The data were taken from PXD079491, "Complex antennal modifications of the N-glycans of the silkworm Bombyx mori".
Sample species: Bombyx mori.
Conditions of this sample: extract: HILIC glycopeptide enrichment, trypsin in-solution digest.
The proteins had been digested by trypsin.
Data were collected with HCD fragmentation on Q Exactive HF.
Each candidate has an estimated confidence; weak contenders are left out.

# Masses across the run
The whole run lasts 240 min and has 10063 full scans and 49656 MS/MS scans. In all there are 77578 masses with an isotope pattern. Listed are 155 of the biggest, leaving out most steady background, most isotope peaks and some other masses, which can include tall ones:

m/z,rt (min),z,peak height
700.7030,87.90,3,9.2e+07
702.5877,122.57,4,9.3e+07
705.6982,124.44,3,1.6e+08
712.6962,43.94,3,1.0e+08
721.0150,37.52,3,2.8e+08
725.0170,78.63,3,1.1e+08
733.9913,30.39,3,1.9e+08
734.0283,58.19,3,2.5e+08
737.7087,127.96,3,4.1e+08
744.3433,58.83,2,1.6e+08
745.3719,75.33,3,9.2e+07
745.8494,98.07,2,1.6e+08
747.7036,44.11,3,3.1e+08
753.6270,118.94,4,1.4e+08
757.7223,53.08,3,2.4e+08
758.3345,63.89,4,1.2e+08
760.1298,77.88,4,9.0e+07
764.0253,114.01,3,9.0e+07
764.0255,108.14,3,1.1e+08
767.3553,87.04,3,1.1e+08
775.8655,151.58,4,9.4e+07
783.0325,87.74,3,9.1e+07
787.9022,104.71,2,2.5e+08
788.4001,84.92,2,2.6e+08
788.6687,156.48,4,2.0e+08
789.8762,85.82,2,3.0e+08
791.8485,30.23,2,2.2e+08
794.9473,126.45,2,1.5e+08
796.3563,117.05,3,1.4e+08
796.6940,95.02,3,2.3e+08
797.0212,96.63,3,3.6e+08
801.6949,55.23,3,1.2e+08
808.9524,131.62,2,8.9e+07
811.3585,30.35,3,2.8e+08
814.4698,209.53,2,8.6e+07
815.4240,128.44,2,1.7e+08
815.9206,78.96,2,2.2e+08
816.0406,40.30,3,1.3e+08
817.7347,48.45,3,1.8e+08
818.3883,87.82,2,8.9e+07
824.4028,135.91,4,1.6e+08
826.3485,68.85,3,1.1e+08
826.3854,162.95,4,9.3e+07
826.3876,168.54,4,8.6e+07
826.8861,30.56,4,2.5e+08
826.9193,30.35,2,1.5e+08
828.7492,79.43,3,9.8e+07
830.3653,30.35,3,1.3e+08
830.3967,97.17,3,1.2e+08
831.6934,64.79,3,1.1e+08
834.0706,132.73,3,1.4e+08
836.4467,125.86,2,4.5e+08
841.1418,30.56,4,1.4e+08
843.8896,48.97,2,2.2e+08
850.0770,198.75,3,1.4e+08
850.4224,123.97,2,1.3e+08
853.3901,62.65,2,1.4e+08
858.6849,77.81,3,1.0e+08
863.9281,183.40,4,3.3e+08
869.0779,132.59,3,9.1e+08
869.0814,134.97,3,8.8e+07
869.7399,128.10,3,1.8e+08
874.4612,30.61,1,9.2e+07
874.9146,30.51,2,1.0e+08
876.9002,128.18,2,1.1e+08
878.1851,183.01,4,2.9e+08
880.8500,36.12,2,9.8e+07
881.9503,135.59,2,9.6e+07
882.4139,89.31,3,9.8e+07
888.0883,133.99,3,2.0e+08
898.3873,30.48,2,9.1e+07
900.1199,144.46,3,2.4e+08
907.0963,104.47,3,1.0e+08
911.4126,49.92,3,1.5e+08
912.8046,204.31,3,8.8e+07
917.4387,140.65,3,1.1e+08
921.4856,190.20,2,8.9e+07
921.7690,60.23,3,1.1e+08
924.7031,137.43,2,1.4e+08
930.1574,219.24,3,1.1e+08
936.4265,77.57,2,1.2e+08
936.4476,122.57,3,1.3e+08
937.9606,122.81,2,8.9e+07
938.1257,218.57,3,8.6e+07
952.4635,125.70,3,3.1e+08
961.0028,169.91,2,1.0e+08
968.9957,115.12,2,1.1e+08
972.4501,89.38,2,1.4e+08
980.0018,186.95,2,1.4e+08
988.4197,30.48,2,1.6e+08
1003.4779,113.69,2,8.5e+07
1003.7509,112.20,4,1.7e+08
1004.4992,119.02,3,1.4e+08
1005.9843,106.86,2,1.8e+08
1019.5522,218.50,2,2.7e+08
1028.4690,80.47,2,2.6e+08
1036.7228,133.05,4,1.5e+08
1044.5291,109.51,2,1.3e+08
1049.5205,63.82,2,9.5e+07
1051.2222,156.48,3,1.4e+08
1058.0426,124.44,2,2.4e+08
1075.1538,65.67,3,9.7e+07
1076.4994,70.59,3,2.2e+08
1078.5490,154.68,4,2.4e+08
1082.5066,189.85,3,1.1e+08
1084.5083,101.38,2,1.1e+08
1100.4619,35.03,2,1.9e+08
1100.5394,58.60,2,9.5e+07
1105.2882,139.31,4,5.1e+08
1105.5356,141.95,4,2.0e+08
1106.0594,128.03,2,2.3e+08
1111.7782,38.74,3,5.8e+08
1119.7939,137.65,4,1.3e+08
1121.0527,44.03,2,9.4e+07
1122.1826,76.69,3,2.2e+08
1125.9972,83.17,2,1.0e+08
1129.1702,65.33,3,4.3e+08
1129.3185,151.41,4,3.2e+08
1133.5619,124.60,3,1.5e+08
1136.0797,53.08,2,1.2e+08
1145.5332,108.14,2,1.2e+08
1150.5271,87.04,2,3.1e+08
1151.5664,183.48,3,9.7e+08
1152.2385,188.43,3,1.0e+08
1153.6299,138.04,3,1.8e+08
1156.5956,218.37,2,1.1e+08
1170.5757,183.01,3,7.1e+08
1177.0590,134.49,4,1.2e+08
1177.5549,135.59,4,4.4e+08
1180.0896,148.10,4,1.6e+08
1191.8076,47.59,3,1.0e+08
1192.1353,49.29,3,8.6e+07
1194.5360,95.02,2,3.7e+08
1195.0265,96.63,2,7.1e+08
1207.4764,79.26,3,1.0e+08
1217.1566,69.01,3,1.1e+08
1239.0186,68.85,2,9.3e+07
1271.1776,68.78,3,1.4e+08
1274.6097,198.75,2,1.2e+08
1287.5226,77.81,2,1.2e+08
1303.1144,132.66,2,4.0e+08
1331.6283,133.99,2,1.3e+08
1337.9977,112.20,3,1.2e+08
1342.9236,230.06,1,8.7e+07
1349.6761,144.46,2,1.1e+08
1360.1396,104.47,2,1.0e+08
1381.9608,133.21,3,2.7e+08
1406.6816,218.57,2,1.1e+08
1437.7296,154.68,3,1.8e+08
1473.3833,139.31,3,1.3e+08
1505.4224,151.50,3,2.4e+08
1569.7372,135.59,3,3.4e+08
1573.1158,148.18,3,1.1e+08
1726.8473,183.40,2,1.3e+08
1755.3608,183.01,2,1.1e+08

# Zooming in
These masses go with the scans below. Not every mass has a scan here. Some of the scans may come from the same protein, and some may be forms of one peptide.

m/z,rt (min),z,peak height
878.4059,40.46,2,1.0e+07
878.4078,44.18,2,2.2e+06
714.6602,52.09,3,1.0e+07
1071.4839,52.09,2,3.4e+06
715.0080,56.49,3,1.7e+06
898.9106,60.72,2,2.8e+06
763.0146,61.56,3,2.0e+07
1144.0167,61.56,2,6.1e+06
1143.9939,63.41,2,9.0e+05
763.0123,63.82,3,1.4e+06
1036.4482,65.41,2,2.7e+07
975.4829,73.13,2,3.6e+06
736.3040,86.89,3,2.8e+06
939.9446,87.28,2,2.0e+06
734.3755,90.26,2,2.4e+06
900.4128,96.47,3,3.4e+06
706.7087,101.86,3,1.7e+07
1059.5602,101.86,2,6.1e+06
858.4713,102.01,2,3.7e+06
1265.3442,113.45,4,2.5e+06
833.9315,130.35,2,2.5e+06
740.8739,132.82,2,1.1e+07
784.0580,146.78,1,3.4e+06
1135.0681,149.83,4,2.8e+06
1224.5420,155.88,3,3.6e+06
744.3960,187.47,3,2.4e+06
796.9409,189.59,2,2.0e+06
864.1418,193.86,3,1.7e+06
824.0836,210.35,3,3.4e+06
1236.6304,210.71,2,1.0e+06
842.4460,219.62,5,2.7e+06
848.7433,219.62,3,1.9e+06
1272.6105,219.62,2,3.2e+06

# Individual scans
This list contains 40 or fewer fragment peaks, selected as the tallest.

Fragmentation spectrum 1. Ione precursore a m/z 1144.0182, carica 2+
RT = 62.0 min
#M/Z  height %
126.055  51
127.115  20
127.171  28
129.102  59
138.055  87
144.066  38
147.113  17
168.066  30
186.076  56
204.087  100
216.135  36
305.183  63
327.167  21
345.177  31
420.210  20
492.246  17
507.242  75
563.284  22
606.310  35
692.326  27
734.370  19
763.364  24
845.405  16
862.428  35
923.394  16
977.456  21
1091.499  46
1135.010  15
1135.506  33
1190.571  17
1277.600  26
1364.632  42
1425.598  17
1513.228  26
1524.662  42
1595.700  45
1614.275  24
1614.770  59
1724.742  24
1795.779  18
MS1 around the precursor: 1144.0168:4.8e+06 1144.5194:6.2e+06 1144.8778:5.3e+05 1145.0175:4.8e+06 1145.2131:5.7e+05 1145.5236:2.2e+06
Ions assigned: 507.24 y5+ | 305.18 y3+ | 129.10 y1-H2O+ | 1091.50 y10+ | 1595.70 y15+ | 1524.66 y14+ | 1364.63 y13+ | 216.14 b2+ | 606.31 y6+ | 862.43 y8+ | 1135.51 prec-NH3++ | 345.18 b3+ | 692.33 b6+ | 1277.60 y12+ | 1724.74 y16+ | 763.36 b7+ | 563.28 b5+ | 977.46 y9+ | 327.17 b3-H2O+ | 420.21 y4+ | 734.37 y7+ | 1795.78 y17+ | 1190.57 y11+ | 492.25 b4+ | 1425.60 b13+ | 147.11 y1+ | 845.41 y8-NH3+ | 923.39 b8+ | 1135.01 prec-H2O++
Best candidate: SKEFAEAC(cam)SSVNDQQVSDGTK, 0.99
Source protein: Odorant-binding protein 5 (OBP5, B8ZWK5)

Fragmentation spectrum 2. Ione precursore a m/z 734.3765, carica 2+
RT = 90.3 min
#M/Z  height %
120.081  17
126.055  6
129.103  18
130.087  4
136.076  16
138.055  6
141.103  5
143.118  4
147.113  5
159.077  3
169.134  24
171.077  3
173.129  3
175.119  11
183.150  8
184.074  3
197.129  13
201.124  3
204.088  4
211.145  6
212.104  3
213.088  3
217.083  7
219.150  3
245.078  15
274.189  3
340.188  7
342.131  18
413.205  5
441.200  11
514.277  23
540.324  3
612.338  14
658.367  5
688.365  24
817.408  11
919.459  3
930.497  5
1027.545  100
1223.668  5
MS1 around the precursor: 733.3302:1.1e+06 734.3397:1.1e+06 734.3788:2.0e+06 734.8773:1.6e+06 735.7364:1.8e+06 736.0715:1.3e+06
Ions assigned: 1027.55 y9+ | 169.13 internal PV-CO | 688.37 y6+ | 514.28 y9++ | 342.13 b3+ | 245.08 b2+ | 612.34 y11++ | 197.13 internal PV | 817.41 y7+ | 175.12 y1+ | 441.20 b4+ | 183.15 internal PL-CO | 217.08 a2+ | 340.19 internal PLE | 211.15 internal PL | 413.21 a4+ | 930.50 y8+ | 1223.67 y11+ | 274.19 y2+
Best candidate: DEPVPLEPTSEVR, 0.99
Source protein: 40S ribosomal protein S3 (RpS3, Q5UAP2)

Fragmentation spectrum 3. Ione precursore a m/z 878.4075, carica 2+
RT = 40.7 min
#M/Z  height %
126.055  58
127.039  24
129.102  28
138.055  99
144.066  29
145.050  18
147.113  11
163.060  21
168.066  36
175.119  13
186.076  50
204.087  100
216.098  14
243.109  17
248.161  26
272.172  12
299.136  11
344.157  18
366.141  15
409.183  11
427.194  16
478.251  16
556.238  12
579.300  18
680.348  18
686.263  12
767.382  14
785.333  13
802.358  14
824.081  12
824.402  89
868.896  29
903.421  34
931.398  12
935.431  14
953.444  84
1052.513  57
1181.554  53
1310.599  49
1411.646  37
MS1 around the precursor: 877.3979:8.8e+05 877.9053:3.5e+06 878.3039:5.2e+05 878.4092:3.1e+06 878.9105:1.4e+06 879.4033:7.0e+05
Ions assigned: 824.40 y8+ | 953.44 y9+ | 1052.51 y10+ | 1181.55 y11+ | 1310.60 y12+ | 1411.65 y13+ | 868.90 prec-H2O++ | 129.10 y1-H2O+ | 248.16 y2+ | 344.16 b4+ | 680.35 y6+ | 579.30 y5+ | 243.11 b3+ | 427.19 b5-H2O+ | 478.25 y4+ | 935.43 y9-H2O+ | 802.36 b8+ | 216.10 internal NT | 767.38 y7+ | 785.33 b8-NH3+ | 931.40 b9+ | 556.24 b6-H2O+ | 686.26 b7-NH3+ | 147.11 y1+
Best candidate: AGNTTEEVEGSTTTETK as its M+1 isotope, 0.99
Source protein: eIF-4F 25 kDa subunit (732913, Q1HPI1)

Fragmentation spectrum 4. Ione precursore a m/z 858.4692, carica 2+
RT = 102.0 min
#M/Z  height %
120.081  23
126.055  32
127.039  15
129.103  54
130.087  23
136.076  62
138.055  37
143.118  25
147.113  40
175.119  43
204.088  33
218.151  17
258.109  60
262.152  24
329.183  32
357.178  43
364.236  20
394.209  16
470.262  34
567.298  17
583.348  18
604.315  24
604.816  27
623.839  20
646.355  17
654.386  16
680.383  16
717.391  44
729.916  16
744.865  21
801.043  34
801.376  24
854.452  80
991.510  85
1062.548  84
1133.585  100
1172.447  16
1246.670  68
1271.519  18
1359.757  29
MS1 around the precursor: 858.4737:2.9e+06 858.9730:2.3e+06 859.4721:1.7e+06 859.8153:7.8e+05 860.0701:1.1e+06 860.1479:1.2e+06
Ions assigned: 1133.59 y11+ | 991.51 y9+ | 1062.55 y10+ | 854.45 y8+ | 1246.67 y12+ | 258.11 b3+ | 717.39 y7+ | 175.12 y1+ | 357.18 b4+ | 470.26 b5+ | 329.18 a4+ | 1359.76 y13+ | 623.84 y12++ | 583.35 b6+ | 567.30 y11++ | 646.36 y6+ | 729.92 y14++ | 680.38 y13++ | 654.39 b7+
Best candidate: AADVLLAAHHASEAALR, 0.99
Source protein: Peptidase M24 domain-containing protein (101746307, A0A8R2AWE7)

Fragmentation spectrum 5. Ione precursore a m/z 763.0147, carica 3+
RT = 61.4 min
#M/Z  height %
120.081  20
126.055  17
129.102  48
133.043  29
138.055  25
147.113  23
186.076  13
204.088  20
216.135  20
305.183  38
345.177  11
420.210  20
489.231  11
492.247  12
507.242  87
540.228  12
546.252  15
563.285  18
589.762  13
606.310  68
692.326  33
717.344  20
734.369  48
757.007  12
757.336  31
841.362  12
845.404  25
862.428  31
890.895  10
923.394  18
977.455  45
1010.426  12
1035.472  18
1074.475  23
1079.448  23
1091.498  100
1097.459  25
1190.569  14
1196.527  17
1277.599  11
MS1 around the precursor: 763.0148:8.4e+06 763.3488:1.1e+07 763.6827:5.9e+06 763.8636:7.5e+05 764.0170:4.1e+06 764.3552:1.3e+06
Same neutral mass as scan 1, at another charge. Shared peaks include that scan's y5+, y6+, y7+, y8+, y9+, y10+, y11+ and y12+.
Ions assigned: 1091.50 y10+ | 507.24 y5+ | 606.31 y6+ | 129.10 y1-H2O+ | 734.37 y7+ | 977.46 y9+ | 305.18 y3+ | 692.33 b6+ | 862.43 y8+ | 757.34 prec-NH3+++ | 133.04 imm. C(cam) | 1097.46 b10+ | 845.40 y8-NH3+ | 1079.45 b10-H2O+ | 1074.48 y10-NH3+ | 147.11 y1+ | 120.08 imm. F | 216.14 b2+ | 717.34 y7-NH3+ | 420.21 y4+ | 923.39 b8+ | 563.29 b5+ | 1196.53 b11+ | 546.25 y10++ | 1190.57 y11+ | 589.76 b11-H2O++ | 492.25 b4+ | 841.36 b15++ | 757.01 prec-H2O+++ | 1010.43 b9+ | 540.23 b10-H2O++ | 489.23 y9++ | 1277.60 y12+ | 345.18 b3+ | 890.90 b16++
Best candidate: SKEFAEAC(cam)SSVNDQQVSDGTK, 0.99
Source protein: Odorant-binding protein 5 (OBP5, B8ZWK5)

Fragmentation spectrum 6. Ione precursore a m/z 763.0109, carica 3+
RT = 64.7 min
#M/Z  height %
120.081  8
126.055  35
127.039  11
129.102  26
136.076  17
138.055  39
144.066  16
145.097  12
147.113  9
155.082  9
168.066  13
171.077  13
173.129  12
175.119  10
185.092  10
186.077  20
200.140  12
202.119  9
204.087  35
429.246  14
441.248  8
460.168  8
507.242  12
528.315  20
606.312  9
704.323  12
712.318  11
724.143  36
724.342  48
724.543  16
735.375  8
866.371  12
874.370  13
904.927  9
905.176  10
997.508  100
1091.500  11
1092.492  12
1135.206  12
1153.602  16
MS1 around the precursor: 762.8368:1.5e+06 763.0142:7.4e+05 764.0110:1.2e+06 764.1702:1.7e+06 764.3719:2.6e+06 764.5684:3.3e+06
The same neutral mass as scan 1, at another charge, but 3 min later. The peaks in common include scan 1's y1+, y5+, y6+ and y10+.
Ions assigned: 129.10 y1-H2O+ | 507.24 y5+ | 1091.50 y10+ | 606.31 y6+ | 147.11 y1+ | 120.08 imm. F
Best candidate: SKEFAEAC(cam)SSVNDQQVSDGTK, 0.60; another sequence or form, 0.40
Source protein: Odorant-binding protein 5 (OBP5, B8ZWK5), if the peptide is right

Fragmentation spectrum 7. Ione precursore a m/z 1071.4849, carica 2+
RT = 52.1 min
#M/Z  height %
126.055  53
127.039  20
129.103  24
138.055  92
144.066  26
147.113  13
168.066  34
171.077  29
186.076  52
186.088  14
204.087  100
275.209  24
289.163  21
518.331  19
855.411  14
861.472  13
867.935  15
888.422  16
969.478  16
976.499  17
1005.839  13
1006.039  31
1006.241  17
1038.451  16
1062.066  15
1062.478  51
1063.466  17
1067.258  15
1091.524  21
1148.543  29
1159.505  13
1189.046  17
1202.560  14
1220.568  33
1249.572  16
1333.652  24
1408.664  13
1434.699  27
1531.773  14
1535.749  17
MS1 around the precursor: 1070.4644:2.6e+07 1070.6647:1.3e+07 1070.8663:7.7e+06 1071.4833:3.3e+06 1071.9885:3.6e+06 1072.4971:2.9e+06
Ions assigned: 1062.48 prec-H2O++ | 1220.57 y10+ | 1434.70 y12+ | 275.21 y2+ | 129.10 y1-H2O+ | 1333.65 y11+ | 1091.52 y9+ | 518.33 y4+ | 976.50 y8+ | 1535.75 y13+ | 855.41 y15++ | 1202.56 y10-H2O+ | 861.47 y7+ | 147.11 y1+
Best candidate: ESTDSSTTLEDDDLDKDKK, 0.99
Source protein: calcium/calmodulin-dependent protein kinase (CaMKII, D6RVR8)

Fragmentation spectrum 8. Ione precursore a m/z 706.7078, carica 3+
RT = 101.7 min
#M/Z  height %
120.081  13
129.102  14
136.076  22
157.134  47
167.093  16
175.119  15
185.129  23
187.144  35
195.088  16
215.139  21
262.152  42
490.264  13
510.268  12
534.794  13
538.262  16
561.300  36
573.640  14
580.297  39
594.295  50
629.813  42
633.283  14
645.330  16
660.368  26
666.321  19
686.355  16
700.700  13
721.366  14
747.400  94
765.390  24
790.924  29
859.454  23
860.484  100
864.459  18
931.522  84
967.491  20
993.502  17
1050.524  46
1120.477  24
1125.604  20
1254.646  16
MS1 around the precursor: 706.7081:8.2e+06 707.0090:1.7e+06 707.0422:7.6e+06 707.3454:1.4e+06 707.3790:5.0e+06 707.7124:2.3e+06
Ions assigned: 860.48 y8+ | 747.40 y7+ | 931.52 y9+ | 594.30 b12++ | 157.13 a2+ | 1050.52 b11+ | 262.15 y2+ | 629.81 b13++ | 561.30 y5+ | 790.92 y16++ | 660.37 y6+ | 765.39 b8+ | 185.13 b2+ | 859.45 y17++ | 967.49 y19++ | 1125.60 y11+ | 666.32 b7+ | 864.46 b9+ | 993.50 b10+ | 686.36 b14++ | 167.09 internal HG-CO | 1254.65 y12+ | 538.26 b5+ | 645.33 y19+++ | 195.09 internal HG | 175.12 y1+ | 490.26 y4+ | 534.79 y10++ | 700.70 prec-H2O+++ | 510.27 a5+
Best candidate: ALSEHGAVVEGHALSVAVESR, 0.99
Source protein: RRM domain-containing protein (A0A8R1WIA4)

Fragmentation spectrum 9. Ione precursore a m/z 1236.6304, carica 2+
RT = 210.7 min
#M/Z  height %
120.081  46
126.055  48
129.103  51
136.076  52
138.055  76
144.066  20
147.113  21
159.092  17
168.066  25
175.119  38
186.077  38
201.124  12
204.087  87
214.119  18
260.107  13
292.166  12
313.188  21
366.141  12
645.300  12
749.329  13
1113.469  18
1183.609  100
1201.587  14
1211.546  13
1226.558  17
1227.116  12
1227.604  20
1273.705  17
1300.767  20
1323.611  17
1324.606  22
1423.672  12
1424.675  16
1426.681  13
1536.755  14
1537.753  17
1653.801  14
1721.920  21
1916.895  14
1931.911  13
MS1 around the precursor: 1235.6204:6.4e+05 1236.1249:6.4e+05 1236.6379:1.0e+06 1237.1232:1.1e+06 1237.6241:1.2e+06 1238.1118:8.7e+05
Ions assigned: 129.10 y1-H2O+ | 120.08 imm. F | 147.11 y1+ | 1201.59 b13-H2O+ | 1227.12 prec-NH3++
Best candidate: GAGVALAMFNTDASIIDFAHSSFK as its M+2 isotope, 0.20; GAGVALAMFN(deam)TDASIIDFAHSSFK as its M+1 isotope, 0.20; PVRLVDQQARPSYNQNSQSQR as its M+1 isotope, 0.10; another sequence or form, 0.50
Source protein: Isocitrate dehydrogenase [NADP] (692823, Q2F681), if the peptide is right

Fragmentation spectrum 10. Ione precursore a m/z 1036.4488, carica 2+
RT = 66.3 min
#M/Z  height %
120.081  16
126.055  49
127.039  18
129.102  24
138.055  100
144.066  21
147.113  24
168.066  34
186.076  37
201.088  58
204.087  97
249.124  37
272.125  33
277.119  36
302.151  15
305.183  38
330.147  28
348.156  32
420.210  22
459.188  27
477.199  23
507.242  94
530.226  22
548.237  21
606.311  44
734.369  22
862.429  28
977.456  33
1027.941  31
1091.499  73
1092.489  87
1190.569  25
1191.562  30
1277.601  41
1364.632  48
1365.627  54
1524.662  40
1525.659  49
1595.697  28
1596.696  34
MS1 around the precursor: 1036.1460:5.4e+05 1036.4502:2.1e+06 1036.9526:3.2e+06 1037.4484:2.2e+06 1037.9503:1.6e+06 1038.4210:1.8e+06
Relative to scan 1, the neutral mass is about 215.14 Da lighter. Recurring here: scan 1's y8+, y9+, y10+, y11+, y12+, y13+, y14+ and y15+. Moved by the same mass: that scan's b6+ to 477.20 (b4+ here), b7+ to 548.24 (b5+ here).
Ions assigned: 507.24 y5+ | 1091.50 y10+ | 201.09 internal AE | 1365.63 y13+ isotope | 1525.66 y14+ isotope | 1364.63 y13+ | 606.31 y6+ | 1277.60 y12+ | 1524.66 y14+ | 305.18 y3+ | 249.12 a2+ | 277.12 b2+ | 1596.70 y15+ isotope | 977.46 y9+ | 272.13 internal AEA | 348.16 b3+ | 1027.94 prec-NH3++ | 1191.56 y11+ isotope | 862.43 y8+ | 330.15 b3-H2O+ | 1595.70 y15+ | 459.19 b4-H2O+ | 1190.57 y11+ | 147.11 y1+ | 129.10 y1-H2O+ | 477.20 b4+ | 530.23 b5-H2O+ | 420.21 y4+ | 734.37 y7+ | 548.24 b5+ | 120.08 imm. F
Best candidate: EFAEAC(cam)SSVNDQQVSDGTK, 0.99
Source protein: Odorant-binding protein 5 (OBP5, B8ZWK5)

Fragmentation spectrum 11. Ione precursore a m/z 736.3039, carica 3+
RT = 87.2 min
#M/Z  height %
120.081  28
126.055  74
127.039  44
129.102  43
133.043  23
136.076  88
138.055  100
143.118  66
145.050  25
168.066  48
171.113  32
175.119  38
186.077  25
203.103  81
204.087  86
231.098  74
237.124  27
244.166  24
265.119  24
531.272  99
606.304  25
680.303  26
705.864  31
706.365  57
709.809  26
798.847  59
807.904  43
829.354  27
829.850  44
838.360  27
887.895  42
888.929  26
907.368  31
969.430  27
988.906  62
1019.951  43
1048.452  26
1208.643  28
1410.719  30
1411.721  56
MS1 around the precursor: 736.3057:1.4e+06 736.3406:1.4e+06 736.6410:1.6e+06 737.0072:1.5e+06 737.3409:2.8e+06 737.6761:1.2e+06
Ions assigned: 531.27 y4+ | 136.08 imm. Y | 203.10 a2+ | 231.10 b2+ | 988.91 y16++ | 798.85 y13++ | 175.12 y1+ | 907.37 y15++ | 1048.45 y8+ | 133.04 imm. C(cam)
Best candidate: TEYGC(cam)PENAHWTDDPC(cam)VR, 0.90
Source protein: Fungal protease inhibitor (SPI38, H9JHU6)

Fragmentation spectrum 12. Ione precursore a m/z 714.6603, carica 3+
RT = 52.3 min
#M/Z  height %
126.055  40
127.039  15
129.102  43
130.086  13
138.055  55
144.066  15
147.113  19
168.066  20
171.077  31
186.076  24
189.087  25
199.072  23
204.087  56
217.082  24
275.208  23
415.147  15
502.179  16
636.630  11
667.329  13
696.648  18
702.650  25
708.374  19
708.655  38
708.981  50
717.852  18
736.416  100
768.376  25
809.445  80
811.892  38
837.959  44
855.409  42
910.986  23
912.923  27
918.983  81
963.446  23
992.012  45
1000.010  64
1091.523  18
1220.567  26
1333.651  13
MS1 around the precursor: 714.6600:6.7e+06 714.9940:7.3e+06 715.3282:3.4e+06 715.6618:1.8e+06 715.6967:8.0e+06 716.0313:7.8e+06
Same neutral mass as scan 7, in a different charge state and at about the same time. The peaks in common include scan 7's y1+, y2+, y9+, y10+, y11+ and y15++.
Ions assigned: 708.98 prec-NH3+++ | 129.10 y1-H2O+ | 855.41 y15++ | 708.66 prec-H2O+++ | 811.89 y14++ | 912.92 y16++ | 1220.57 y10+ | 189.09 a2+ | 768.38 y13++ | 217.08 b2+ | 275.21 y2+ | 963.45 y17++ | 199.07 b2-H2O+ | 147.11 y1+ | 717.85 y12++ | 1091.52 y9+ | 502.18 b5-H2O+ | 415.15 b4-H2O+ | 1333.65 y11+ | 667.33 y11++ | 130.09 y1-NH3+
Best candidate: ESTDSSTTLEDDDLDKDKK, 0.99
Source protein: calcium/calmodulin-dependent protein kinase (CaMKII, D6RVR8)

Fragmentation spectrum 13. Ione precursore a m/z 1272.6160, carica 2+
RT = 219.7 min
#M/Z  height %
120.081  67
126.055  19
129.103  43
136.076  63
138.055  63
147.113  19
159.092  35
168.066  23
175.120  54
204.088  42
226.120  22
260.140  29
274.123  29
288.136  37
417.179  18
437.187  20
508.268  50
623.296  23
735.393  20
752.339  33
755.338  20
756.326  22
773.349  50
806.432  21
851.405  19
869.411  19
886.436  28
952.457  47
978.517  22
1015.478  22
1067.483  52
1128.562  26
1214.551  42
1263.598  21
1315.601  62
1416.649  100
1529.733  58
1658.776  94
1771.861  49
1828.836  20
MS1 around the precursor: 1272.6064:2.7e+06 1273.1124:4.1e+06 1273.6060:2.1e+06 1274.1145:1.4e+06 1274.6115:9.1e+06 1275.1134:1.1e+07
Ions assigned: 1416.65 y11+ | 1658.78 y13+ | 120.08 imm. F | 1315.60 y10+ | 1529.73 y12+ | 175.12 y1+ | 1067.48 y8+ | 508.27 y3+ | 773.35 b6+ | 1771.86 y14+ | 952.46 y7+ | 1214.55 y9+ | 288.14 b2+ | 159.09 imm. W | 752.34 y5+ | 260.14 a2+ | 886.44 b7+ | 1128.56 b9+ | 623.30 y4+ | 1015.48 b8+ | 756.33 b6-NH3+ | 1263.60 prec-H2O++ | 755.34 b6-H2O+ | 851.41 y6+ | 869.41 b7-NH3+ | 417.18 b3+
Best candidate: TWEENLIELTTFDTVEDFWR, 0.99
Source protein: eIF-4F 25 kDa subunit (732913, Q1HPI1)

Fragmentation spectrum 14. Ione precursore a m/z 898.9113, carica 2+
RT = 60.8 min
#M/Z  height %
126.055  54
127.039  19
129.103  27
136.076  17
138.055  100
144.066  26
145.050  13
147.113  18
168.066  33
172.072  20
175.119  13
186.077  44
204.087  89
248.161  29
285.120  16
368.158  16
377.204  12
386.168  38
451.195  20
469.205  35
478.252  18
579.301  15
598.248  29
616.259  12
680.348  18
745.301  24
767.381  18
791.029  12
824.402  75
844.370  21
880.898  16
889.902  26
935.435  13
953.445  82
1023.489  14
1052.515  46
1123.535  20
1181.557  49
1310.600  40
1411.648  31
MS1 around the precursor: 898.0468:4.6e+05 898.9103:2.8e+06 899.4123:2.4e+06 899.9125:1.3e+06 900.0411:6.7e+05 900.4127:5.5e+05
Ions assigned: 953.45 y9+ | 824.40 y8+ | 1181.56 y11+ | 1052.52 y10+ | 1310.60 y12+ | 386.17 b4+ | 469.21 b5-H2O+ | 1411.65 y13+ | 598.25 b6-H2O+ | 248.16 y2+ | 129.10 y1-H2O+ | 889.90 prec-H2O++ | 745.30 b7+ | 844.37 b8+ | 172.07 internal GN | 767.38 y7+ | 680.35 y6+ | 478.25 y4+ | 147.11 y1+ | 368.16 b4-H2O+ | 285.12 b3+ | 579.30 y5+ | 935.44 y9-H2O+ | 377.20 y3+ | 616.26 b6+
Best candidate: (ac)-AGNTTEEVEGSTTTETK, 0.99
Source protein: eIF-4F 25 kDa subunit (732913, Q1HPI1)

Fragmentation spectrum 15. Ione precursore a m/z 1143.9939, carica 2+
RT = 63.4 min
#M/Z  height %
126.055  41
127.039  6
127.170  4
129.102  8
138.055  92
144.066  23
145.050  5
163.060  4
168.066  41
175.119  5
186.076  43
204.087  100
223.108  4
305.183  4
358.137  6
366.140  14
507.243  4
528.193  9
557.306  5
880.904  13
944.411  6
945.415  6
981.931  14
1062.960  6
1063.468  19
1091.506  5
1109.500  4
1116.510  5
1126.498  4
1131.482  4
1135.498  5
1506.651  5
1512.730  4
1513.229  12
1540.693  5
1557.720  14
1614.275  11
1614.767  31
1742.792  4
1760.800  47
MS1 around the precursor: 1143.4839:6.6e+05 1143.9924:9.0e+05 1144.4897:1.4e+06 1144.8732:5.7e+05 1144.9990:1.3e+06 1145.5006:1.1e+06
The same precursor as scan 1. Recurring here: scan 1's y3+, y5+ and y10+.
Ions assigned: 129.10 y1-H2O+ | 1091.51 y10+ | 1135.50 prec-NH3++ | 1506.65 y14-H2O+ | 507.24 y5+ | 305.18 y3+
Best candidate: SKEFAEAC(cam)SSVNDQQVSDGTK, 0.60; another sequence or form, 0.40
Source protein: Odorant-binding protein 5 (OBP5, B8ZWK5), if the peptide is right

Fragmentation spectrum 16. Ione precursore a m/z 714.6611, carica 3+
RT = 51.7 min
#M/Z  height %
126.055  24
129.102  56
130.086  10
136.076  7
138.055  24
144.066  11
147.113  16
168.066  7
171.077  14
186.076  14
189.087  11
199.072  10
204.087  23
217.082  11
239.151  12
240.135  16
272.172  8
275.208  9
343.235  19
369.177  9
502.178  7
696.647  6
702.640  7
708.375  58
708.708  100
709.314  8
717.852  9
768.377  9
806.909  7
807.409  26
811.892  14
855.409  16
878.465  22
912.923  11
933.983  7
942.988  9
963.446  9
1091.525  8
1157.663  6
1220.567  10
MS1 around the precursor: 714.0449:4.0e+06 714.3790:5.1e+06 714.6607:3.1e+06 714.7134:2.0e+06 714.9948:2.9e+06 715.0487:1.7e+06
Same precursor as scan 12. The peaks in common include scan 12's y9+, y10+, y12++, y13++, y14++, y15++, y16++ and y17++.
Ions assigned: 129.10 y1-H2O+ | 855.41 y15++ | 147.11 y1+ | 811.89 y14++ | 189.09 a2+ | 217.08 b2+ | 912.92 y16++ | 130.09 y1-NH3+ | 1220.57 y10+ | 199.07 b2-H2O+ | 768.38 y13++ | 963.45 y17++ | 275.21 y2+ | 717.85 y12++ | 1091.53 y9+ | 502.18 b5-H2O+
Best candidate: ESTDSSTTLEDDDLDKDKK, 0.99
Source protein: calcium/calmodulin-dependent protein kinase (CaMKII, D6RVR8)

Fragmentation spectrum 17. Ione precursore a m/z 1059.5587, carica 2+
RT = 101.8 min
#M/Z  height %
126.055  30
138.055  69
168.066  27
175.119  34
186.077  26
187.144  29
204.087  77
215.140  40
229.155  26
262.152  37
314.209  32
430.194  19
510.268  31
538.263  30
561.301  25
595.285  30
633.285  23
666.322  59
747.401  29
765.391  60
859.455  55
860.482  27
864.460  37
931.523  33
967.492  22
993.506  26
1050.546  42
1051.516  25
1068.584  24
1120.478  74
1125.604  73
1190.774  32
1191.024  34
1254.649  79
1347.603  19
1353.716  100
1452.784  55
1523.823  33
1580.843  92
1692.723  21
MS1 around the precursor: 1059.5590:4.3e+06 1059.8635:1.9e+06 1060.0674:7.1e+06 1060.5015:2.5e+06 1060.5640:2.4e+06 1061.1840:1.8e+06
The same neutral mass as scan 8, in a different charge state and at about the same time. Shared peaks include that scan's y5+, y7+, y8+, y9+, y11+, y12+, y17++ and y19++.
Ions assigned: 1353.72 y13+ | 1580.84 y16+ | 1254.65 y12+ | 1125.60 y11+ | 765.39 b8+ | 666.32 b7+ | 859.46 y17++ | 1452.78 y14+ | 1050.55 prec-H2O++ | 262.15 y2+ | 864.46 b9+ | 175.12 y1+ | 1523.82 y15+ | 931.52 y9+ | 510.27 a5+ | 595.29 b6+ | 538.26 b5+ | 747.40 y7+ | 860.48 y8+ | 993.51 b10+ | 561.30 y5+ | 1068.58 y10+ | 967.49 y19++
Best candidate: ALSEHGAVVEGHALSVAVESR, 0.99
Source protein: RRM domain-containing protein (A0A8R1WIA4)

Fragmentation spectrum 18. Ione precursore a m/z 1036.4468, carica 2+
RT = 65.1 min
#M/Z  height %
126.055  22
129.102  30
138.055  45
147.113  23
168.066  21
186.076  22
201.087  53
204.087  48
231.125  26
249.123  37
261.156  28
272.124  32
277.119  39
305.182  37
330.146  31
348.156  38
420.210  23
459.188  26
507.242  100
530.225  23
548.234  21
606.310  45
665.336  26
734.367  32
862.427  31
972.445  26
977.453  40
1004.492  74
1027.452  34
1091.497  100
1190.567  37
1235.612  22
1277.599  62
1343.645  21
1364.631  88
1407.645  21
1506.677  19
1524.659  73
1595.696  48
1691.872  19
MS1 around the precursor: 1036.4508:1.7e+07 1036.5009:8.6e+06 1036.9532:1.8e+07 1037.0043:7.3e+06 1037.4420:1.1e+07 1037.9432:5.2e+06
Same precursor as scan 10. Shared peaks include scan 10's y8+, y9+, y10+, y11+, y12+, y13+, y14+ and y15+.
Ions assigned: 507.24 y5+ | 1091.50 y10+ | 1364.63 y13+ | 1524.66 y14+ | 1277.60 y12+ | 201.09 internal AE | 1595.70 y15+ | 606.31 y6+ | 977.45 y9+ | 277.12 b2+ | 348.16 b3+ | 1190.57 y11+ | 249.12 a2+ | 305.18 y3+ | 1027.45 prec-H2O++ | 272.12 internal AEA | 734.37 y7+ | 862.43 y8+ | 330.15 b3-H2O+ | 129.10 y1-H2O+ | 459.19 b4-H2O+ | 147.11 y1+ | 420.21 y4+ | 530.23 b5-H2O+ | 548.23 b5+
Best candidate: EFAEAC(cam)SSVNDQQVSDGTK, 0.99
Source protein: Odorant-binding protein 5 (OBP5, B8ZWK5)

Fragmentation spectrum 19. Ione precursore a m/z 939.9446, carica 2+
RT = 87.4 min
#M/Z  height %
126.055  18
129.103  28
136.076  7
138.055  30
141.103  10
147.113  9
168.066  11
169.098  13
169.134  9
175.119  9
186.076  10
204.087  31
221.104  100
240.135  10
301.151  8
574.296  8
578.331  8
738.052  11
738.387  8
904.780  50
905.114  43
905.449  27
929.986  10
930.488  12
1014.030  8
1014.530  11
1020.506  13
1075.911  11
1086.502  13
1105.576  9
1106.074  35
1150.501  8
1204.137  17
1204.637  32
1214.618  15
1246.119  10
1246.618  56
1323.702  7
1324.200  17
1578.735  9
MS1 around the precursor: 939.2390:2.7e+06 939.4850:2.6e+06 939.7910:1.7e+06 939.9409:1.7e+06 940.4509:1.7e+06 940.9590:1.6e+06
Ions assigned: 129.10 y1-H2O+ | 1020.51 y9+ | 147.11 y1+ | 1578.74 y14+ | 301.15 b2+
Best candidate: (cam)-DKTDDQVTIDC(cam)AEAIK, 0.15; DK(cam)TDDQVTIDC(cam)AEAIK, 0.10; D(cam)KTDDQVTIDC(cam)AEAIK, 0.10; another sequence or form, 0.65
Too few site-determining ions to place the modification firmly.
Source protein: Isocitrate dehydrogenase [NADP] (692823, Q2F681), if the peptide is right

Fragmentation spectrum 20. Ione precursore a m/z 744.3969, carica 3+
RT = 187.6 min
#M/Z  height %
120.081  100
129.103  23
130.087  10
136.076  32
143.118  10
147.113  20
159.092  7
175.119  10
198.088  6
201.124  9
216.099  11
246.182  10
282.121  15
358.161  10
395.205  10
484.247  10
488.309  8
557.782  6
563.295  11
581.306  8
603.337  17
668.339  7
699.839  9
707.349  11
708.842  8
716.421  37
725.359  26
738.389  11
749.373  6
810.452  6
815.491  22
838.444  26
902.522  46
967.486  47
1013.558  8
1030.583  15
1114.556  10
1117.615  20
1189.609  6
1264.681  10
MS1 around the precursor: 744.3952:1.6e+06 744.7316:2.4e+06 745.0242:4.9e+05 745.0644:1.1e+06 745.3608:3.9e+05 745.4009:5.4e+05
Ions assigned: 120.08 imm. F | 967.49 b10+ | 902.52 y8+ | 716.42 y6+ | 725.36 b8+ | 838.44 b9+ | 129.10 y1-H2O+ | 815.49 y7+ | 1117.62 y10+ | 147.11 y1+ | 603.34 y5+ | 282.12 b3+ | 1030.58 y9+ | 707.35 b8-H2O+ | 216.10 internal SQ | 563.30 b6-H2O+ | 738.39 prec-H2O+++ | 1114.56 b11+ | 395.21 b4+ | 246.18 y2+ | 484.25 b10++ | 1264.68 y11+ | 130.09 y1-NH3+ | 358.16 internal IDE | 201.12 internal IS | 699.84 b14-H2O++ | 581.31 b6+ | 1013.56 y9-NH3+ | 488.31 y4+ | 708.84 b14++ | 668.34 b7+ | 198.09 internal SQ-H2O | 557.78 b11++ | 810.45 a9+ | 749.37 b15-H2O++
Best candidate: SGHISVSGIEFSQSVIDEIVK, 0.99
Source protein: Titin (A0A8R2HRS7)

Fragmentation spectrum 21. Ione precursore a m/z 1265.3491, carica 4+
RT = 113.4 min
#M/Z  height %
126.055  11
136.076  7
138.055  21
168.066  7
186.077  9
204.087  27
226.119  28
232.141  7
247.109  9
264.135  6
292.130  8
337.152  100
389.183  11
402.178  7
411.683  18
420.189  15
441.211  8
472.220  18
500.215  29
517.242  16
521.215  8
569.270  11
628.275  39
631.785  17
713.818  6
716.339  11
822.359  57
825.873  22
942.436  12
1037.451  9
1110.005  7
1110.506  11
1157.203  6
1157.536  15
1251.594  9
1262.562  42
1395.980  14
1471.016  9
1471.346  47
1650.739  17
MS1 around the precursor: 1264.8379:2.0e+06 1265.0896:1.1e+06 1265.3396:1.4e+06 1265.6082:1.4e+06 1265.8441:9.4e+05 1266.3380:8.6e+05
Ions assigned: -
Best candidate: no confident match

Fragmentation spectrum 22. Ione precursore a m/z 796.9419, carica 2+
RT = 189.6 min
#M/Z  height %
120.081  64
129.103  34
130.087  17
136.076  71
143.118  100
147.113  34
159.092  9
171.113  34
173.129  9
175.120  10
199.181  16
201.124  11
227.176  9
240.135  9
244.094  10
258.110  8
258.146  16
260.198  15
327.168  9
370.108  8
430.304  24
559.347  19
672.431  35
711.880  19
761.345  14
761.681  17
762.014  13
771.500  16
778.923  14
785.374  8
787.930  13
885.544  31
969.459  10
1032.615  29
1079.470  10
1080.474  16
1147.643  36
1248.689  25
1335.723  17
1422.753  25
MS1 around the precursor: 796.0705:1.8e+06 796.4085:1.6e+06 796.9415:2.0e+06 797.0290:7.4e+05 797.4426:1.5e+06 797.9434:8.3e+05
Ions assigned: 143.12 a2+ | 120.08 imm. F | 1147.64 y10+ | 672.43 y6+ | 171.11 b2+ | 129.10 y1-H2O+ | 147.11 y1+ | 885.54 y8+ | 1032.62 y9+ | 1422.75 y13+ | 1248.69 y11+ | 430.30 y4+ | 559.35 y5+ | 711.88 y13++ | 1335.72 y12+ | 130.09 y1-NH3+ | 258.15 b3+ | 199.18 internal LI-CO | 771.50 y7+ | 260.20 y2+ | 787.93 prec-H2O++ | 201.12 internal IS | 173.13 internal IS-CO | 240.14 b3-H2O+ | 227.18 internal LI | 327.17 b4-H2O+
Best candidate: GISSTDFNVLEGLIK, 0.99
Source protein: threonine--tRNA ligase (A0A8R1WPS3)

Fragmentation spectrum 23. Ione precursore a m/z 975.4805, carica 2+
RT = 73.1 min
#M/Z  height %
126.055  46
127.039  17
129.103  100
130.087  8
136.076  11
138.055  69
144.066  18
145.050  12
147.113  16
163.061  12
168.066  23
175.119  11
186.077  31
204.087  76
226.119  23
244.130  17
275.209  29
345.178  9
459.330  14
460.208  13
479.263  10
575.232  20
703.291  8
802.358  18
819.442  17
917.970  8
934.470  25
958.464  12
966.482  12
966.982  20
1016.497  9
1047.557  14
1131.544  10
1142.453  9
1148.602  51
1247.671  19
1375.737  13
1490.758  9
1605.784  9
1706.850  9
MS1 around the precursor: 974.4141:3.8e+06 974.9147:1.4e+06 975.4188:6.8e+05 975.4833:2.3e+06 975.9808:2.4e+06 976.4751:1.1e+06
Ions assigned: 129.10 y1-H2O+ | 1148.60 y10+ | 275.21 y2+ | 934.47 y8+ | 226.12 b2-H2O+ | 966.98 prec-H2O++ isotope | 575.23 b5+ | 1247.67 y11+ | 802.36 b7+ | 819.44 y7+ | 244.13 b2+ | 147.11 y1+ | 1047.56 y9+ | 459.33 y4+ | 460.21 b4+ | 1375.74 y12+ | 966.48 prec-H2O++ | 1016.50 b9+ | 1490.76 y13+ | 1605.78 y14+ | 345.18 b3+ | 917.97 y16++ | 130.09 y1-NH3+ | 703.29 b6+
Best candidate: DKTDDQVTIDC(cam)AEAIKK, 0.99
Source protein: Isocitrate dehydrogenase [NADP] (692823, Q2F681)

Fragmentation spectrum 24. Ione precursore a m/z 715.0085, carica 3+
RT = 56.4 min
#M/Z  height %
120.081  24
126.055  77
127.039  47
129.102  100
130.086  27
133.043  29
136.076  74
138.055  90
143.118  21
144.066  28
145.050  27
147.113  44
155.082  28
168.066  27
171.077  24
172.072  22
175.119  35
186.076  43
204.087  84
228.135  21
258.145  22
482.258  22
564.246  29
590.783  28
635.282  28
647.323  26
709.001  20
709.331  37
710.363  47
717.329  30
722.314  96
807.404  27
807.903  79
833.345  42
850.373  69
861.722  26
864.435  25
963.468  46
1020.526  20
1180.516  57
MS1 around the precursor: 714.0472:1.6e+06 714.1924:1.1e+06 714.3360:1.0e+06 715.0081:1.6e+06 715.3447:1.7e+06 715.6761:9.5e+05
Ions assigned: 129.10 y1-H2O+ | 722.31 y6+ | 850.37 y7+ | 1180.52 y10+ | 710.36 b6+ | 963.47 y8+ | 147.11 y1+ | 833.35 y7-NH3+ | 709.33 prec-NH3+++ | 717.33 y13++ | 133.04 imm. C(cam) | 564.25 y4+ | 155.08 internal PG | 590.78 b11++ | 635.28 y5+ | 130.09 y1-NH3+ | 807.40 b7+ | 647.32 b12++ | 864.44 b8+ | 482.26 b9++ | 258.15 y2-NH3+ | 709.00 prec-H2O+++ | 1020.53 b10+
Best candidate: KHQSQTPGVGC(cam)LQSAC(cam)EQK, 0.99
Source protein: Protein mahjong (A0A8R2AN20)

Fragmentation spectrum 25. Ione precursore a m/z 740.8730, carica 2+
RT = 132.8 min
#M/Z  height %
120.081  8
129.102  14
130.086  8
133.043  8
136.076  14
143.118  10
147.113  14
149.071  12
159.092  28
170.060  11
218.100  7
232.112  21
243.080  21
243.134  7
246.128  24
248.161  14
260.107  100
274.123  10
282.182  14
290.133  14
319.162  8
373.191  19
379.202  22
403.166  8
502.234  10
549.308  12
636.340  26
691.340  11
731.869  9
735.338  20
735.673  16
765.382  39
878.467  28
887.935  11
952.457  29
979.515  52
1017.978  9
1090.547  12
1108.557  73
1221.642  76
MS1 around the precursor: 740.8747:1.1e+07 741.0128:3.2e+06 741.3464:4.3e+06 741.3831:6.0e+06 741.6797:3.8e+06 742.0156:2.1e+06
Ions assigned: 260.11 b2+ | 1221.64 y11+ | 1108.56 y10+ | 979.52 y9+ | 765.38 y7+ | 878.47 y8+ | 636.34 y6+ | 246.13 internal C(cam)I-CO | 379.20 y3+ | 232.11 a2+ | 373.19 b3+ | 248.16 y2+ | 147.11 y1+ | 129.10 y1-H2O+ | 549.31 y5+ | 1090.55 y10-H2O+ | 691.34 y12++ | 502.23 b4+ | 274.12 internal C(cam)I | 731.87 prec-H2O++ | 403.17 internal C(cam)IE | 133.04 imm. C(cam) | 130.09 y1-NH3+ | 243.13 internal IE
Best candidate: VC(cam)IETIESGIMTK, 0.99
Source protein: Isocitrate dehydrogenase [NADP] (692823, Q2F681)

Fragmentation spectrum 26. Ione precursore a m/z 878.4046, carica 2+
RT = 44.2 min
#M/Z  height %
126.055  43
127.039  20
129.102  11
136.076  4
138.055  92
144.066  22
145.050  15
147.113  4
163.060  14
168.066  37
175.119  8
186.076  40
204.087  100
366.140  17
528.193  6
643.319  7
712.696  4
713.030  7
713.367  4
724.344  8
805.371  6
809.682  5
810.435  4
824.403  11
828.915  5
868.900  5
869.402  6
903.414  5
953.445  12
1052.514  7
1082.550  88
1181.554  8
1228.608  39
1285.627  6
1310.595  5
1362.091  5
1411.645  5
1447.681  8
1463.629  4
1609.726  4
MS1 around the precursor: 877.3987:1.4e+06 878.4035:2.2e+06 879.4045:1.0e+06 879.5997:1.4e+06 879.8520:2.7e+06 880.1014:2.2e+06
Ions assigned: 953.45 y9+ | 824.40 y8+ | 129.10 y1-H2O+ | 1181.55 y11+ | 1052.51 y10+ | 869.40 prec-H2O++ isotope | 1310.60 y12+ | 1411.65 y13+ | 868.90 prec-H2O++ | 147.11 y1+
Best candidate: AGNTTEEVEGSTTTETK as its M+1 isotope, 0.65; AGN(deam)TTEEVEGSTTTETK, 0.25
A deamidated peptide is hard to tell from a heavier isotope of the unmodified one.
Source protein: eIF-4F 25 kDa subunit (732913, Q1HPI1)

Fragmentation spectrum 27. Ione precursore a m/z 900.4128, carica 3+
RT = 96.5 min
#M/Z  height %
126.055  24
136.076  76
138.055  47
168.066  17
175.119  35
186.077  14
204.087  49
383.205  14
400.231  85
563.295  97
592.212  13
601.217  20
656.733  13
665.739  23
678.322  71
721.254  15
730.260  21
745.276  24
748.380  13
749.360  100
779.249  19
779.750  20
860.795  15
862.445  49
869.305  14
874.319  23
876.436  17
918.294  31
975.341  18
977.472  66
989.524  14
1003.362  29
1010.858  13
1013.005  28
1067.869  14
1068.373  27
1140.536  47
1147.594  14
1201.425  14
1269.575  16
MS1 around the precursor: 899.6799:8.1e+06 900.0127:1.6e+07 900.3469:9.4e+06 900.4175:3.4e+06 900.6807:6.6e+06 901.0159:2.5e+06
Ions assigned: -
Best candidate: none found

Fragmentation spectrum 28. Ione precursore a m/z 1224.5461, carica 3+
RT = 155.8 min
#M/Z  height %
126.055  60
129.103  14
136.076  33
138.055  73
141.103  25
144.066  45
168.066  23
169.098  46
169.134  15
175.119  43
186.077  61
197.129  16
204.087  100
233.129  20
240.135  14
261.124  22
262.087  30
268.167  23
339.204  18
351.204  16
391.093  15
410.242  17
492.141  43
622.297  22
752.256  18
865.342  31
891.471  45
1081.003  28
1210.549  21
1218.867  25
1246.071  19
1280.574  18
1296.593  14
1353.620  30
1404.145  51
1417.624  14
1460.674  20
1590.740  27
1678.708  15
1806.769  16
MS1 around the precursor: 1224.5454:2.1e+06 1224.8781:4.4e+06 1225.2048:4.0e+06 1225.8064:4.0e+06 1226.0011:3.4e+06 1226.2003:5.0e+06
Ions assigned: 1404.15 y25++ | 891.47 y8+ | 492.14 b4+ | 175.12 y1+ | 136.08 imm. Y | 865.34 b7+ | 262.09 b2+ | 1353.62 y24++ | 1081.00 y19++ | 1590.74 y28++ | 1218.87 prec-NH3+++ | 261.12 internal PY | 622.30 y5+ | 1210.55 y21++ | 233.13 internal PY-CO | 1460.67 y26++ | 1246.07 y22++ | 752.26 b6+ | 1280.57 y11+ | 1806.77 y15+ | 1678.71 y14+ | 391.09 internal C(cam)DD | 1417.62 y12+ | 1296.59 y23++
Best candidate: TC(cam)DDPYLTNTAC(cam)VGALIQTC(cam)HC(cam)NDGLVFNADR, 0.99
Source protein: Fungal protease inhibitor (SPI38, H9JHU6)

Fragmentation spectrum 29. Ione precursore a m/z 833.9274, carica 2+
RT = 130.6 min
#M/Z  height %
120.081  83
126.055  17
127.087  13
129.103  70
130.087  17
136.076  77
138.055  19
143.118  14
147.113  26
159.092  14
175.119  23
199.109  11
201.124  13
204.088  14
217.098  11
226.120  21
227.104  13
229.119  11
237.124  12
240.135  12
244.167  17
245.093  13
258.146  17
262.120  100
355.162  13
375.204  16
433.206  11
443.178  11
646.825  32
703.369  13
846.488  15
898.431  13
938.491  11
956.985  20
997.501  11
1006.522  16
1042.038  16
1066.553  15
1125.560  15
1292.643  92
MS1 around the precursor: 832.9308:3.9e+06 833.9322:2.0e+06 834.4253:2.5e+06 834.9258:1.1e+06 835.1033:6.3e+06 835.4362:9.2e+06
Ions assigned: 262.12 b2+ | 1292.64 y11+ | 120.08 imm. F | 136.08 imm. Y | 129.10 y1-H2O+ | 646.83 y11++ | 147.11 y1+ | 130.09 y1-NH3+ | 258.15 y2-H2O+ | 375.20 b3+ | 1066.55 y9+ | 201.12 internal VE-CO | 227.10 internal PE | 245.09 b2-NH3+ | 355.16 internal PEQ | 703.37 y12++ | 898.43 b8-NH3+ | 938.49 y8+ | 229.12 internal VE | 199.11 internal PE-CO
Best candidate: FNIPEQSVELYAEK, 0.90
Source protein: 40S ribosomal protein S3 (RpS3, Q5UAP2)

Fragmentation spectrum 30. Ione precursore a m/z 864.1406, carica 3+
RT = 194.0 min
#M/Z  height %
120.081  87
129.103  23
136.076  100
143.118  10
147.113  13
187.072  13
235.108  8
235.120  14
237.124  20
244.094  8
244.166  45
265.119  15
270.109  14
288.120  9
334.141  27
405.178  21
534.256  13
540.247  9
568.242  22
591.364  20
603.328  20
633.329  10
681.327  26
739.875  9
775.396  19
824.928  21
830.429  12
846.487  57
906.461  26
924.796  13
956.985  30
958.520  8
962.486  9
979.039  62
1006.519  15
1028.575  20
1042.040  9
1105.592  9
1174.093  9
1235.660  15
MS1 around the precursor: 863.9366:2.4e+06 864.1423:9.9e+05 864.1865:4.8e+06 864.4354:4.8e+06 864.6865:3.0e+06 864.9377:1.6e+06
Ions assigned: 120.08 imm. F | 979.04 y19++ | 129.10 y1-H2O+ | 1028.58 y20++ | 270.11 b3-H2O+ | 147.11 y1+ | 534.26 b5+ | 830.43 y8+ | 633.33 b6+ | 1105.59 y10+ | 288.12 b3+ | 958.52 y9+
Best candidate: ATDFVVPGAGTLEIIFKPESGEAIK as its M+1 isotope, 0.90
Source protein: Isocitrate dehydrogenase [NADP] (692823, Q2F681)

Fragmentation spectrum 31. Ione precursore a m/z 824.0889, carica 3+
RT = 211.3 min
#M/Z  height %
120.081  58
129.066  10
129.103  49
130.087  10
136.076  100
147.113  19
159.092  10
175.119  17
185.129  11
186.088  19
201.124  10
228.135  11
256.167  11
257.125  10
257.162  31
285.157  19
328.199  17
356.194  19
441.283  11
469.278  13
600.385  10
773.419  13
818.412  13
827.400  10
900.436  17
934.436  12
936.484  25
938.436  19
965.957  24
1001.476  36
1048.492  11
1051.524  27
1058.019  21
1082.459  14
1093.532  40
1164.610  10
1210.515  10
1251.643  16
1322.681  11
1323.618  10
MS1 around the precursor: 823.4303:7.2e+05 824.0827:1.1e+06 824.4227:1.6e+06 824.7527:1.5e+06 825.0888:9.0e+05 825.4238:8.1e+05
Ions assigned: 120.08 imm. F | 129.10 y1-H2O+ | 1093.53 y20++ | 1001.48 y18++ | 257.16 a4+ | 1051.52 y9+ | 965.96 y17++ | 1058.02 y19++ | 186.09 b3+ | 356.19 b5+ | 147.11 y1+ | 938.44 y8+ | 285.16 b4+ | 328.20 a5+ | 900.44 y16++ | 1251.64 y11+ | 469.28 b6+ | 256.17 internal ALA | 228.14 internal AGV | 185.13 internal AL | 1322.68 y12+ | 441.28 a6+ | 129.07 b2+ | 201.12 internal SI | 1164.61 y10+ | 130.09 y1-NH3+
Best candidate: GAGVALAMFNTDASIIDFAHSSFK, 0.99
Source protein: Isocitrate dehydrogenase [NADP] (692823, Q2F681)

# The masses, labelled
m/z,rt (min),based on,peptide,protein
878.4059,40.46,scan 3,AGNTTEEVEGSTTTETK as its M+1 isotope,eIF-4F 25 kDa subunit (Q1HPI1)
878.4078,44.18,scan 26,AGNTTEEVEGSTTTETK as its M+1 isotope (uncertain),eIF-4F 25 kDa subunit (Q1HPI1)
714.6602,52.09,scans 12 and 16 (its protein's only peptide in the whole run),ESTDSSTTLEDDDLDKDKK,CaMKII (rests on one peptide)
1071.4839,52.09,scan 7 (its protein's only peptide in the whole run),ESTDSSTTLEDDDLDKDKK,CaMKII (rests on one peptide)
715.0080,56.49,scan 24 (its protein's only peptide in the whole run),KHQSQTPGVGC(cam)LQSAC(cam)EQK,Protein mahjong (A0A8R2AN20) (rests on one peptide)
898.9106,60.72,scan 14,(ac)-AGNTTEEVEGSTTTETK,eIF-4F 25 kDa subunit (Q1HPI1)
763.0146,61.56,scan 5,SKEFAEAC(cam)SSVNDQQVSDGTK,OBP5
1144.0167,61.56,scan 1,SKEFAEAC(cam)SSVNDQQVSDGTK,OBP5
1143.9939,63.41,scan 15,SKEFAEAC(cam)SSVNDQQVSDGTK (uncertain),"OBP5, if the peptide is right"
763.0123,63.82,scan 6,SKEFAEAC(cam)SSVNDQQVSDGTK (uncertain),"OBP5, if the peptide is right"
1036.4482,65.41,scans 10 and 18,EFAEAC(cam)SSVNDQQVSDGTK,OBP5
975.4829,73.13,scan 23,DKTDDQVTIDC(cam)AEAIKK,Isocitrate dehydrogenase [NADP] (Q2F681)
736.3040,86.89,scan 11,TEYGC(cam)PENAHWTDDPC(cam)VR,SPI38
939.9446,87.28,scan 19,(cam)-DKTDDQVTIDC(cam)AEAIK (only a guess),"Isocitrate dehydrogenase [NADP] (Q2F681), if the peptide is right"
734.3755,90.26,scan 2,DEPVPLEPTSEVR,RpS3
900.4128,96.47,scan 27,not assigned,-
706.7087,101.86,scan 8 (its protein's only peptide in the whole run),ALSEHGAVVEGHALSVAVESR,RRM domain-containing protein (A0A8R1WIA4) (rests on one peptide)
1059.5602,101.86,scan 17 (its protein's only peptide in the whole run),ALSEHGAVVEGHALSVAVESR,RRM domain-containing protein (A0A8R1WIA4) (rests on one peptide)
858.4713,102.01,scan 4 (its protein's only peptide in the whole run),AADVLLAAHHASEAALR,Peptidase M24 domain-containing protein (A0A8R2AWE7) (rests on one peptide)
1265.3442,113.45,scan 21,not assigned,-
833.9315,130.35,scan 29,FNIPEQSVELYAEK,RpS3
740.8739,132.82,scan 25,VC(cam)IETIESGIMTK,Isocitrate dehydrogenase [NADP] (Q2F681)
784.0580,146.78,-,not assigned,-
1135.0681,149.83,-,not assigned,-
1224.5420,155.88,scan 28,TC(cam)DDPYLTNTAC(cam)VGALIQTC(cam)HC(cam)NDGLVFNADR,SPI38
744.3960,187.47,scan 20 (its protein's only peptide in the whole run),SGHISVSGIEFSQSVIDEIVK,Titin (A0A8R2HRS7) (rests on one peptide)
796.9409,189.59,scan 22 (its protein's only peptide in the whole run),GISSTDFNVLEGLIK,threonine--tRNA ligase (A0A8R1WPS3) (rests on one peptide)
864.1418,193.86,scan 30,ATDFVVPGAGTLEIIFKPESGEAIK as its M+1 isotope,Isocitrate dehydrogenase [NADP] (Q2F681)
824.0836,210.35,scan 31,GAGVALAMFNTDASIIDFAHSSFK,Isocitrate dehydrogenase [NADP] (Q2F681)
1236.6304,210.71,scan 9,GAGVALAMFNTDASIIDFAHSSFK as its M+2 isotope (only a guess),"Isocitrate dehydrogenase [NADP] (Q2F681), if the peptide is right"
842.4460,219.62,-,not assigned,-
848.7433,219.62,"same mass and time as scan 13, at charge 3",TWEENLIELTTFDTVEDFWR,eIF-4F 25 kDa subunit (Q1HPI1)
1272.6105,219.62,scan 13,TWEENLIELTTFDTVEDFWR,eIF-4F 25 kDa subunit (Q1HPI1)

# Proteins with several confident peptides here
- Scans 1, 5, 10 and 18: 2 peptides of Odorant-binding protein 5 (OBP5, B8ZWK5). These scans cover residues 104-124 of its 188 residues. Scans 6 and 15 may belong here too.
- Scans 2 and 29: 2 peptides of 40S ribosomal protein S3 (RpS3, Q5UAP2). These scans cover residues 78-91 and 216-228 of its 243 residues.
- Scans 3, 13, 14 and 26: 2 peptides of eIF-4F 25 kDa subunit (732913, Q1HPI1). These scans cover residues 2-18 and 51-70 of its 210 residues.
- Scans 11 and 28: 2 peptides of Fungal protease inhibitor (SPI38, H9JHU6). These scans cover residues 23-72 of its 80 residues.
- Scans 23, 25, 30 and 31: 4 peptides of Isocitrate dehydrogenase [NADP] (692823, Q2F681). These scans cover residues 49-65, 140-164, 172-195 and 359-371 of its 408 residues. Scans 9 and 19 may belong here too.